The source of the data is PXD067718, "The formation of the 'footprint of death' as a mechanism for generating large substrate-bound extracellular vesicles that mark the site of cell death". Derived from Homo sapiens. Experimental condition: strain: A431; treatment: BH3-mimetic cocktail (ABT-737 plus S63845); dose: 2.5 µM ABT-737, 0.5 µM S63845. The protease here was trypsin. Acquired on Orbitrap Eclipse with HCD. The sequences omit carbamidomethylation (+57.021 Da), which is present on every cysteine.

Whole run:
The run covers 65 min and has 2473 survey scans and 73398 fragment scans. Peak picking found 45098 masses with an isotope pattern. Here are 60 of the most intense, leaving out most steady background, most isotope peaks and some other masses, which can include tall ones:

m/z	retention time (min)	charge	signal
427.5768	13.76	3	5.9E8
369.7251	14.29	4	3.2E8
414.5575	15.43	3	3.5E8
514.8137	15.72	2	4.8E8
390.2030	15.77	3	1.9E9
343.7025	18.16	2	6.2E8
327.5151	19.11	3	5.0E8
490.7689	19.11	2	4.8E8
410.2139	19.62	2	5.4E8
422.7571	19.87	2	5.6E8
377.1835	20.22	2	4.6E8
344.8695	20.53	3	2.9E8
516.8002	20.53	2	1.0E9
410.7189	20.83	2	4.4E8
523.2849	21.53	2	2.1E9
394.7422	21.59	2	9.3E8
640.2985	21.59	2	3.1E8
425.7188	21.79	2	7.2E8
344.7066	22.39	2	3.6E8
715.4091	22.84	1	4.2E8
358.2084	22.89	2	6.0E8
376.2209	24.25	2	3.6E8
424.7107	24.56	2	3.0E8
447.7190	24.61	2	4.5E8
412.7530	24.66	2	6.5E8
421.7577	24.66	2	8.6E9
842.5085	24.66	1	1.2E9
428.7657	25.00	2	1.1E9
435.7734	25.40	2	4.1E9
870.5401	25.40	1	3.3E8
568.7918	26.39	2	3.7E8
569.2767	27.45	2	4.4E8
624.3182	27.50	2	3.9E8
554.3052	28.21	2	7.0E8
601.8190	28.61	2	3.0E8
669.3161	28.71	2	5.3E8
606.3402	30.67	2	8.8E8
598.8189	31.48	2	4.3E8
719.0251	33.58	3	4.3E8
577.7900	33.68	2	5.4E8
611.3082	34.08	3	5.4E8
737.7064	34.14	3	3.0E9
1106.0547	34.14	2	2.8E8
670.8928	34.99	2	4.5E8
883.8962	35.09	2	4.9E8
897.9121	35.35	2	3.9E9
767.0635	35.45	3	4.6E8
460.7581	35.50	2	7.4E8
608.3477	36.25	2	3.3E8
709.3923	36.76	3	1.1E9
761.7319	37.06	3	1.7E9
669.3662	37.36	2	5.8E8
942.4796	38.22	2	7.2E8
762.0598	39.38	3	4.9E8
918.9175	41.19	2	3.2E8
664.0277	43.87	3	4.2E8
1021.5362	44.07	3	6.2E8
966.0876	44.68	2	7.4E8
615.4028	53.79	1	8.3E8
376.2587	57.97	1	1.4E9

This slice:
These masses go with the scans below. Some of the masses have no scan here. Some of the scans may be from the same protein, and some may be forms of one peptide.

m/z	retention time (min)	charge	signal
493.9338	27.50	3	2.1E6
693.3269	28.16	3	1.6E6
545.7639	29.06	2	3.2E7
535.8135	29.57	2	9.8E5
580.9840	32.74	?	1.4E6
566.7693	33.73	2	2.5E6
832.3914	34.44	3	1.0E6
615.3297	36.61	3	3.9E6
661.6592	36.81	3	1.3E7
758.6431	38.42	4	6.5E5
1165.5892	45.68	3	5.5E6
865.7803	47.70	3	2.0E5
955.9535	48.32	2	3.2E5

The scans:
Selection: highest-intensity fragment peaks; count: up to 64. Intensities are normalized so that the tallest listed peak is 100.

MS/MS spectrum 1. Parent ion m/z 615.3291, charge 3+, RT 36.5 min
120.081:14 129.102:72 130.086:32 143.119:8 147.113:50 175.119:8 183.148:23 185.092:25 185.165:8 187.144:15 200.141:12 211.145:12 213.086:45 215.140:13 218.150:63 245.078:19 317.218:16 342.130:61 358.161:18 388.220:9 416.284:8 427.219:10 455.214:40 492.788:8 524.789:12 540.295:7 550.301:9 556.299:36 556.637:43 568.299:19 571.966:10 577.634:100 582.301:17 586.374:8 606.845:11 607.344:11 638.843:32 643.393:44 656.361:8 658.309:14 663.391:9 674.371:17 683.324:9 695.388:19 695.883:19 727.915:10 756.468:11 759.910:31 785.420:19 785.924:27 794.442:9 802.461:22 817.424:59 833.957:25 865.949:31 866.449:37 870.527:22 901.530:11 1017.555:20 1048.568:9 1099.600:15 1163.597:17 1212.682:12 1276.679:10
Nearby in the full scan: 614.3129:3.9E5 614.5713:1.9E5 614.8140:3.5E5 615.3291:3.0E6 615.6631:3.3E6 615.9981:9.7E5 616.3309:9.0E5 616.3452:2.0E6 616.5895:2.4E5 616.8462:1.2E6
Top candidate: IPDEIIDM(ox)VKEEVVAK - confident, 99%
What each peak is: 129.10 y1-H2O | 130.09 y1-NH3 | 147.11 y1 | 183.15 a2 | 200.14 y2-H2O | 211.15 b2 | 218.15 y2 | 317.22 y3 | 342.13 internal PDE | 358.16 internal DEI | 416.28 y4 | 427.22 a4 | 455.21 b4 | 492.79 y9-CH4SO++ | 524.79 y9++ | 550.30 y10-CH4SO++ | 568.30 b5 | 577.63 y15+++ | 582.30 y10++ | 606.85 y11-CH4SO++ | 607.34 y11-CH4SO++ 13C | 638.84 y11++ | 656.36 y6-H2O | 663.39 y12-CH4SO++ | 674.37 y6 | 683.32 internal PDEIID | 695.39 y12++ | 759.91 y13++ | 785.42 y14-CH4SO++ | 785.92 y14-CH4SO++ 13C | 802.46 y7 | 817.42 y14++ | 865.95 y15++ | 866.45 y15++ 13C | 901.53 y8 | 1048.57 y9 | 1099.60 y10-CH4SO | 1163.60 y10 | 1212.68 y11-CH4SO | 1276.68 y11

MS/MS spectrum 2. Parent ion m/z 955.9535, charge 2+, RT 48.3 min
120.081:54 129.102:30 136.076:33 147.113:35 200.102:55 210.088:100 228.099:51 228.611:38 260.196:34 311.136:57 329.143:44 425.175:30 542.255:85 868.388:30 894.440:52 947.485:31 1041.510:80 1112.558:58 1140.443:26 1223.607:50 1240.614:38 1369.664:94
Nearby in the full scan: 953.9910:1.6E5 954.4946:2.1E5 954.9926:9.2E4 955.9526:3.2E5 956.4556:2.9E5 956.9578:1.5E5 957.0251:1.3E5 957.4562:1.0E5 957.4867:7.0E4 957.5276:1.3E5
Top candidate: (ac)-NATNVEQAFMTMAAEIK - probable, 85%
What each peak is: 120.08 F immonium | 129.10 y1-H2O | 147.11 y1 | 200.10 a2 | 210.09 b2-H2O | 228.10 b2 | 260.20 y2 | 311.14 b3-H2O | 329.14 b3 | 425.18 b4-H2O | 542.26 b5 | 894.44 y8 | 1041.51 y9 | 1112.56 y10 | 1240.61 y11 | 1369.66 y12

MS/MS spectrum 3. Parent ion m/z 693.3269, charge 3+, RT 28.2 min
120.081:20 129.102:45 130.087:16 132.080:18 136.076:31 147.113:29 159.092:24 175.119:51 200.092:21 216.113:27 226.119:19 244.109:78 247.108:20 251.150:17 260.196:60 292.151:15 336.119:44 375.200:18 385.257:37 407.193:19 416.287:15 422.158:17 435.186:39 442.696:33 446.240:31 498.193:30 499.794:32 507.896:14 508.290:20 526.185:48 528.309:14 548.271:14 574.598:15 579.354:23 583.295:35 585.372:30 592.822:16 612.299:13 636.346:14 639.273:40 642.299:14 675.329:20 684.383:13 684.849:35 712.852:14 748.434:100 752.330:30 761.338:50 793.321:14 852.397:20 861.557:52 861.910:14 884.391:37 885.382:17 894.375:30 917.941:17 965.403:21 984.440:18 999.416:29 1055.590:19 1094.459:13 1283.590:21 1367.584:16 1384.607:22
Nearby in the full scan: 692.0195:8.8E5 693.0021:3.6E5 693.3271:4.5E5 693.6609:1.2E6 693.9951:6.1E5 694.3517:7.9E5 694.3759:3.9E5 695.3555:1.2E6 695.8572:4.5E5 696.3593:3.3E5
Top candidate: GWLSLHTGNLDGEDHAAER - confident, 99%
What each peak is: 159.09 W immonium | 175.12 y1 | 216.11 a2 | 244.11 b2 | 292.15 y5++ | 375.20 y3 | 442.70 y8++ | 446.24 y4 | 574.60 y16+++ | 583.30 y5 | 612.30 y17+++ | 752.33 y14-H2O++ | 761.34 y14++ | 852.40 b16++ | 884.39 y8 | 917.94 y17++ | 999.42 y9 | 1367.58 y13-NH3 | 1384.61 y13

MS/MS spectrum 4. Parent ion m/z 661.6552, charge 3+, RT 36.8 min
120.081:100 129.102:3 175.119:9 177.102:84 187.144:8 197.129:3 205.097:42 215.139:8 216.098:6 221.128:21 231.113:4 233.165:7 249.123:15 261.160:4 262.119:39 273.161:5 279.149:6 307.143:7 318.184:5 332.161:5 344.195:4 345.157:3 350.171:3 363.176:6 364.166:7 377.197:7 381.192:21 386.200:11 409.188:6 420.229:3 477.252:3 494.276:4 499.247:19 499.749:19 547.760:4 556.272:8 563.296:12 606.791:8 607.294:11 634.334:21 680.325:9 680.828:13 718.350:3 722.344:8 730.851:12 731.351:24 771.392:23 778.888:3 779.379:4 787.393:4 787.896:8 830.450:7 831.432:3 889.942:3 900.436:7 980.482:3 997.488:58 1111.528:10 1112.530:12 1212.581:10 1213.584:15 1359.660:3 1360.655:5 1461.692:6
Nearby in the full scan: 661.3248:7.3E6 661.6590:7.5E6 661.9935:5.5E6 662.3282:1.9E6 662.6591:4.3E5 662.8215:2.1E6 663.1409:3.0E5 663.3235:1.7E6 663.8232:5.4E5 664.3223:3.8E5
Top candidate: GFGFITFTNPEHASVAMR isolated at M+1 - possible, 60%
What each peak is: 120.08 F immonium | 175.12 y1 | 177.10 a2 | 187.14 internal IT-CO | 197.13 internal IT-H2O | 205.10 b2 | 215.14 internal IT | 216.10 internal TN | 221.13 internal TF-CO | 231.11 internal TF-H2O | 233.17 internal FI-CO | 249.12 internal TF | 261.16 internal FI | 262.12 b3 | 318.18 internal GFI | 332.16 internal TFT-H2O | 350.17 internal TFT | 377.20 y3 | 381.19 a4 | 386.20 y7++ | 409.19 b4 | 499.25 y9++ | 499.75 y9++ 13C | 547.76 y10-NH3++ | 556.27 y10++ | 563.30 y5 | 606.79 y11++ | 607.29 y11++ 13C | 634.33 y6 | 680.33 y12++ | 680.83 y12++ 13C | 722.34 y13-NH3++ | 730.85 y13++ | 731.35 y13++ 13C | 771.39 y7 | 787.39 y14++ | 787.90 y14++ 13C | 900.44 y8 | 997.49 y9 | 1111.53 y10 | 1112.53 y10 13C | 1212.58 y11 | 1213.58 y11 13C | 1359.66 y12 | 1360.66 y12 13C

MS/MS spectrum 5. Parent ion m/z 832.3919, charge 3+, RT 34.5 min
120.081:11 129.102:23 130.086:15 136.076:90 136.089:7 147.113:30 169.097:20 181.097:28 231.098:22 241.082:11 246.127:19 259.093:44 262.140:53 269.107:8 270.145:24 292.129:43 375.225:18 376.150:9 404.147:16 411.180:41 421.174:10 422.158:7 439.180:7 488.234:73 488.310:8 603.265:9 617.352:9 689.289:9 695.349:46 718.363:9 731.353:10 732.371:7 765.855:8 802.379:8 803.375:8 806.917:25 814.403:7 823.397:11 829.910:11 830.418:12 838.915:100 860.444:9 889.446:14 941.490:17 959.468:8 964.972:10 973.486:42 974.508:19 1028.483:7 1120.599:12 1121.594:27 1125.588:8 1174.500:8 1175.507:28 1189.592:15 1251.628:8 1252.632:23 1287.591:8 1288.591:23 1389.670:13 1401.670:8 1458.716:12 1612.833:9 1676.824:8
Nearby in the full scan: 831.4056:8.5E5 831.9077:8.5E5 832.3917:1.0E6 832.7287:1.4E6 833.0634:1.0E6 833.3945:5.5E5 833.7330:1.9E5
Top candidate: EEYQPATPGLGM(ox)FVEVKDPEDK - confident, 99%
What each peak is: 120.08 F immonium | 129.10 y1-H2O | 130.09 y1-NH3 | 136.08 Y immonium | 147.11 y1 | 169.10 internal PA | 231.10 a2 | 241.08 b2-H2O | 259.09 b2 | 262.14 y2 | 270.15 internal PAT | 292.13 internal YQ | 404.15 b3-H2O | 421.17 internal EYQ | 422.16 b3 | 488.23 y4 | 603.27 y5 | 731.35 y6 | 806.92 y15-CH4SO++ | 829.91 y15-H2O++ | 830.42 y7 | 838.92 y15++ | 889.45 y16++ | 941.49 y18-CH4SO++ | 959.47 y8 | 964.97 y18-NH3++ | 973.49 y18++ | 1612.83 y15-CH4SO | 1676.82 y15

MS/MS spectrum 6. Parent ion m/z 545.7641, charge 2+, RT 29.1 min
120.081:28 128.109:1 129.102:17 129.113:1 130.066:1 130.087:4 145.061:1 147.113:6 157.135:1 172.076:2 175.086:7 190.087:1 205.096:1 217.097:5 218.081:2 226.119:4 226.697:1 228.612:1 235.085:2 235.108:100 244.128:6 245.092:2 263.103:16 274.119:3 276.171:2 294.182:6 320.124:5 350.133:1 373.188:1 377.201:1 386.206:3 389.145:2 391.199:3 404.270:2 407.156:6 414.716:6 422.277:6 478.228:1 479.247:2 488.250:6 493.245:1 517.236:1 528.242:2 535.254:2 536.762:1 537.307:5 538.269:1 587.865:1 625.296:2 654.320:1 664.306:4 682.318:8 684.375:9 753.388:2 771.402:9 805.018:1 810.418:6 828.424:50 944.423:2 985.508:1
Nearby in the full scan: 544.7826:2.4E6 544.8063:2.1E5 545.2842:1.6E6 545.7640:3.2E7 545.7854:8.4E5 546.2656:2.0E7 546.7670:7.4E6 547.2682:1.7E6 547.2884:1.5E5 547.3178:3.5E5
Top candidate: DFGSFDKFK - confident, 99%
What each peak is: 120.08 F immonium | 129.10 y1-H2O | 130.09 y1-NH3 | 145.06 internal GS | 147.11 y1 | 205.10 internal FG | 235.11 a2 | 244.13 internal DK | 245.09 b2-H2O | 263.10 b2 | 276.17 y2-H2O | 294.18 y2 | 320.12 b3 | 350.13 internal SFD | 377.20 y6-H2O++ | 386.21 y6++ | 389.15 b4-H2O | 391.20 internal FDK | 407.16 b4 | 414.72 y7++ | 422.28 y3 | 478.23 internal SFDK | 479.25 y8-H2O++ | 488.25 y8++ | 536.76 precursor-H2O++ | 537.31 y4 | 538.27 internal FDKF | 684.38 y5 | 753.39 y6-H2O | 771.40 y6 | 810.42 y7-H2O | 828.42 y7 | 944.42 b8

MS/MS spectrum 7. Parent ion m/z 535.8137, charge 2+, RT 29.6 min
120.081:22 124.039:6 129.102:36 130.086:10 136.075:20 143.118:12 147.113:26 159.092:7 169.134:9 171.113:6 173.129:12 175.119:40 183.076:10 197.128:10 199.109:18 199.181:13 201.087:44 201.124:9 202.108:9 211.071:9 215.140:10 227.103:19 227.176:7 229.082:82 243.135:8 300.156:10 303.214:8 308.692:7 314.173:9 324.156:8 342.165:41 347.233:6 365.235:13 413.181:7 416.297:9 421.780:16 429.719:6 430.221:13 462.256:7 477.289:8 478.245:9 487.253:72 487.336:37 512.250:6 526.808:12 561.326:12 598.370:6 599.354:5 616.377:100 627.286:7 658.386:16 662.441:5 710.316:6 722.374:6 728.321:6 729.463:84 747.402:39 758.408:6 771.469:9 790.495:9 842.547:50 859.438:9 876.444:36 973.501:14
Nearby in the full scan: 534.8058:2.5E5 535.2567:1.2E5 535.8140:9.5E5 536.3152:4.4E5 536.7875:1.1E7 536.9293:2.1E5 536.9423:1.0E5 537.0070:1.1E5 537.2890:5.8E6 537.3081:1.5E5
Top candidate: (ac)-GELLEAIKR - likely, 80%
What each peak is: 175.12 y1 | 199.18 internal LL-CO | 201.09 a2 | 211.07 b2-H2O | 215.14 internal EL-CO | 227.18 internal LL | 229.08 b2 | 243.14 internal EL | 303.21 y2 | 308.69 y5++ | 314.17 a3 | 324.16 b3-H2O | 342.17 b3 | 365.24 y6++ | 416.30 y3 | 421.78 y7++ | 477.29 y8-H2O++ | 487.34 y4 | 526.81 precursor-H2O++ | 598.37 y5-H2O | 599.35 y5-NH3 | 616.38 y5 | 729.46 y6 | 842.55 y7

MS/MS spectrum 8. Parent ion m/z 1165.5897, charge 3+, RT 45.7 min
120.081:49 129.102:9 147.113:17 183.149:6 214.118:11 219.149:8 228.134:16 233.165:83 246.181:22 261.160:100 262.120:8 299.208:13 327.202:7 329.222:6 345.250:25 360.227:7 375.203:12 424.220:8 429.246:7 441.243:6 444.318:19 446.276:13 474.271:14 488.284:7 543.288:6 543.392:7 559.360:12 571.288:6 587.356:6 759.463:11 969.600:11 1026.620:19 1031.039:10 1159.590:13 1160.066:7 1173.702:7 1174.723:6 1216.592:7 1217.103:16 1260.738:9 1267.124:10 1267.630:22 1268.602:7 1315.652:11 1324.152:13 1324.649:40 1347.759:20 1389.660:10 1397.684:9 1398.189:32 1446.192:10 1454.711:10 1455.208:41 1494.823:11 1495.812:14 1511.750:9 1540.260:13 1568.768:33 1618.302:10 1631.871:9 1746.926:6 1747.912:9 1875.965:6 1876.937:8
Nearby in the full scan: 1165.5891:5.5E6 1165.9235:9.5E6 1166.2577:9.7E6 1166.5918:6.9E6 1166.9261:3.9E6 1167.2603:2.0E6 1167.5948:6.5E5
Top candidate: LFVGGLNFNTDEQALEDHFSSFGPISEVVVVK - confident, 99%
What each peak is: 120.08 F immonium | 129.10 y1-H2O | 147.11 y1 | 214.12 internal VGG | 228.13 internal LN | 233.17 a2 | 246.18 y2 | 261.16 b2 | 262.12 internal NF | 327.20 internal VGGL | 345.25 y3 | 360.23 b3 | 375.20 internal LNF | 444.32 y4 | 446.28 a5 | 474.27 b5 | 543.39 y5 | 559.36 a6 | 587.36 b6 | 759.46 y7 | 969.60 y9 | 1026.62 y10 | 1159.59 precursor-H2O+++ | 1173.70 y11 | 1216.59 y22++ | 1217.10 y22++ 13C | 1260.74 y12 | 1267.12 y23++ | 1267.63 y23++ 13C | 1315.65 y24-NH3++ | 1324.15 y24++ | 1347.76 y13 | 1397.68 y25++ | 1446.19 y26-NH3++ | 1454.71 y26++ | 1494.82 y14 | 1631.87 y15 | 1746.93 y16 | 1875.97 y17

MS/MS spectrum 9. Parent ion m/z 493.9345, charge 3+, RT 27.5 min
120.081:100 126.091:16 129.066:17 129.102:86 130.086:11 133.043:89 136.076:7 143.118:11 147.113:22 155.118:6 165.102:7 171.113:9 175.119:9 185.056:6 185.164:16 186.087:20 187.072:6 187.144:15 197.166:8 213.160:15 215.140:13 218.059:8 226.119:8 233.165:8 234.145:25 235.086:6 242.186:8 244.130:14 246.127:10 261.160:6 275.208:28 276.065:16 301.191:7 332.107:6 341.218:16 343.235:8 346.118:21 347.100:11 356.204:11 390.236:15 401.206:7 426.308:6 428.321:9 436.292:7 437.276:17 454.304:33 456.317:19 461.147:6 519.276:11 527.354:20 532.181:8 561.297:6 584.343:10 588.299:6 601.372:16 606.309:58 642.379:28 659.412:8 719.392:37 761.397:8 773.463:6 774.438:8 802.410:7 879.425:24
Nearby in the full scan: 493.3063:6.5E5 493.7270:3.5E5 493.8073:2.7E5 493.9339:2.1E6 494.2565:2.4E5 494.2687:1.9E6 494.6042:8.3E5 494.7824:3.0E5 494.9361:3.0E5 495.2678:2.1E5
Top candidate: (ac)-KAVLFCLSEDKK - probable, 90%
What each peak is: 120.08 F immonium | 129.10 y1-H2O | 130.09 y1-NH3 | 133.04 C(cam) immonium | 143.12 a1 | 147.11 y1 | 171.11 b1 | 185.16 internal VL-CO | 213.16 internal VL | 233.17 internal LF-CO | 244.13 internal DK | 261.16 internal LF | 275.21 y2 | 301.19 b5++ | 332.11 internal SED | 341.22 b3 | 390.24 y3 | 426.31 a4 | 436.29 b4-H2O | 437.28 b4-NH3 | 454.30 b4 | 519.28 y4 | 584.34 b5-NH3 | 588.30 y5-H2O | 601.37 b5 | 606.31 y5 | 719.39 y6 | 761.40 b6 | 879.43 y7

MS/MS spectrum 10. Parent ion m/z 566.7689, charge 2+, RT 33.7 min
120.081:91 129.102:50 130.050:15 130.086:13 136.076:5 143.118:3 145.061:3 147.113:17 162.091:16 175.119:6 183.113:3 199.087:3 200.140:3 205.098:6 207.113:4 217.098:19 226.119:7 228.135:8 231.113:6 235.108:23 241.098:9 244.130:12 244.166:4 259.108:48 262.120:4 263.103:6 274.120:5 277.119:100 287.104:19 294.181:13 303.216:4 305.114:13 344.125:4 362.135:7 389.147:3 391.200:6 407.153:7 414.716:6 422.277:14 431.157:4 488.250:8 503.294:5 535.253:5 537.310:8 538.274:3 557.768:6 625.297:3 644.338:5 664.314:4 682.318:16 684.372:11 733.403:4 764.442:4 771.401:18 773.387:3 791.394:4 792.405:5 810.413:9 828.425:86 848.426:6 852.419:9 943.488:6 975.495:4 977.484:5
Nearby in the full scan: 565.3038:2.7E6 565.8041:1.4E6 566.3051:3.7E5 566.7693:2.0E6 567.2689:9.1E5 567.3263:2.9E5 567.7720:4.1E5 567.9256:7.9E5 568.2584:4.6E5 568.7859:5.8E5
Compared with scan 6, this peptide measures about 42.01 Da heavier. The peaks in common include scan 6's y1, y2, y3, y5, y6, y7, y7++ and y8++. Shifted by that mass: scan 6's b2 to 305.11, b3 to 362.14.
Top candidate: (ac)-DFGSFDKFK - likely, 75%
What each peak is: 120.08 F immonium | 129.10 y1-H2O | 130.05 a1 | 130.09 y1-NH3 | 145.06 internal GS | 147.11 y1 | 205.10 internal FG | 207.11 internal SF-CO | 217.10 internal SF-H2O | 235.11 internal SF | 244.13 internal DK | 263.10 internal FD | 277.12 a2 | 287.10 b2-H2O | 294.18 y2 | 305.11 b2 | 344.13 b3-H2O | 362.14 b3 | 391.20 internal FDK | 414.72 y7++ | 422.28 y3 | 431.16 b4-H2O | 488.25 y8++ | 557.77 precursor-H2O++ | 684.37 y5 | 771.40 y6 | 810.41 y7-H2O | 828.43 y7 | 975.50 y8

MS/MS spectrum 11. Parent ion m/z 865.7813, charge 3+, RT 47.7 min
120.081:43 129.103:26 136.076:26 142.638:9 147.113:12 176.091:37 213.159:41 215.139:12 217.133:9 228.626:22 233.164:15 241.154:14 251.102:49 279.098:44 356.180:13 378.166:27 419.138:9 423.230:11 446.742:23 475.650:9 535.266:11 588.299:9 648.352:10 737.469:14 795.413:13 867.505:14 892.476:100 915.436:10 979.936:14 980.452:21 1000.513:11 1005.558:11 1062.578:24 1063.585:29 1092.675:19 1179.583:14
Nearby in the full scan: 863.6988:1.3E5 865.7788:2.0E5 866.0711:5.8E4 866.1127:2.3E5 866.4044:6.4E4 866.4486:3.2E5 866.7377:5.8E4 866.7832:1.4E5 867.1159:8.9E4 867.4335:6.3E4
Top candidate: (ac)-VVDNTTAKEFADSLGIPFLETSAK - possible, 40%
What each peak is: 120.08 F immonium | 129.10 y1-H2O | 147.11 y1 | 213.16 a2 | 241.15 b2 | 356.18 b3 | 446.74 y8++ | 535.27 y5 | 588.30 internal PFLET | 648.35 y6 | 795.41 y7 | 892.48 y8 | 1005.56 y9 | 1062.58 y10 | 1063.59 y10 13C

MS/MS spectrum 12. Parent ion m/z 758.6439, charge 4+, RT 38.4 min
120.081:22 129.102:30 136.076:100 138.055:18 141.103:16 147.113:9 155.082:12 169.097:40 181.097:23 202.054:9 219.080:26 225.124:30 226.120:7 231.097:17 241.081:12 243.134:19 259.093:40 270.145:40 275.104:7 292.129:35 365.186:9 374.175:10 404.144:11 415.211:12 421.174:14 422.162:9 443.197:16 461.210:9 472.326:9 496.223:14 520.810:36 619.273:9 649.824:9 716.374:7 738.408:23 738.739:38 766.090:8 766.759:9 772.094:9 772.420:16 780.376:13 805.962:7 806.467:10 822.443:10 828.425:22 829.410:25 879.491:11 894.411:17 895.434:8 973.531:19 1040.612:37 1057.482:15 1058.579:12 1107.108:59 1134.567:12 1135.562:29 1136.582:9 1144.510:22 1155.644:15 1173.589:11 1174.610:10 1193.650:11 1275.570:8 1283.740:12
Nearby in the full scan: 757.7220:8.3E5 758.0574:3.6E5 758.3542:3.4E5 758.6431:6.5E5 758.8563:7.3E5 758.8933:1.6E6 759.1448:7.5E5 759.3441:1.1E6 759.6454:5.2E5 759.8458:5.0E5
Relative to scan 5, the neutral mass is about 536.39 Da heavier. The peaks in common include scan 5's b2 and b3. Moved by the same mass, divided by the ion's charge: scan 5's y15++ to 1107.11 (y20++ here).
Top candidate: EEYQPATPGLGMFVEVKDPEDKVILAR - probable, 90%
What each peak is: 120.08 F immonium | 136.08 Y immonium | 231.10 a2 | 241.08 b2-H2O | 259.09 b2 | 270.15 internal PAT | 404.14 b3-H2O | 421.17 internal EYQ | 422.16 b3 | 472.33 y4 | 520.81 y9++ | 738.41 y20+++ | 738.74 y20+++ 13C | 772.09 y21+++ | 805.96 y14++ | 806.47 y14++ 13C | 879.49 y15++ | 973.53 y17++ | 1040.61 y9 | 1058.58 y19++ | 1107.11 y20++ | 1155.64 y10 | 1283.74 y11

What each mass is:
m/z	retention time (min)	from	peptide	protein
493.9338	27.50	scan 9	(ac)-KAVLFCLSEDKK	CFL1
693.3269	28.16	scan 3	GWLSLHTGNLDGEDHAAER	MRPS24
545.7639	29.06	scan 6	DFGSFDKFK	SOD2
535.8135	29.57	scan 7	(ac)-GELLEAIKR (uncertain)	SOD2, if the peptide is right
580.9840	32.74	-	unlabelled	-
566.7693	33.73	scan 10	(ac)-DFGSFDKFK (uncertain)	SOD2, if the peptide is right
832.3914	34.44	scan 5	EEYQPATPGLGM(ox)FVEVKDPEDK	TMED9
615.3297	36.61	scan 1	IPDEIIDM(ox)VKEEVVAK	LSM4
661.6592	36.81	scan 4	GFGFITFTNPEHASVAMR isolated at M+1 (uncertain)	RBM3, if the peptide is right
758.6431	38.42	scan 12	EEYQPATPGLGMFVEVKDPEDKVILAR	TMED9
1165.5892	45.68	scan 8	LFVGGLNFNTDEQALEDHFSSFGPISEVVVVK	RBM3
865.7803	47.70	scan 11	(ac)-VVDNTTAKEFADSLGIPFLETSAK (only a guess)	RAB1B (or a close relative), if the peptide is right
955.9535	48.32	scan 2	(ac)-NATNVEQAFMTMAAEIK	RAB1B (or a close relative)

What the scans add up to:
- Scans 5 and 12: 2 peptides of Transmembrane emp24 domain-containing protein 9 (TMED9, Q9BVK6). These scans cover residues 74-100 of its 235 residues.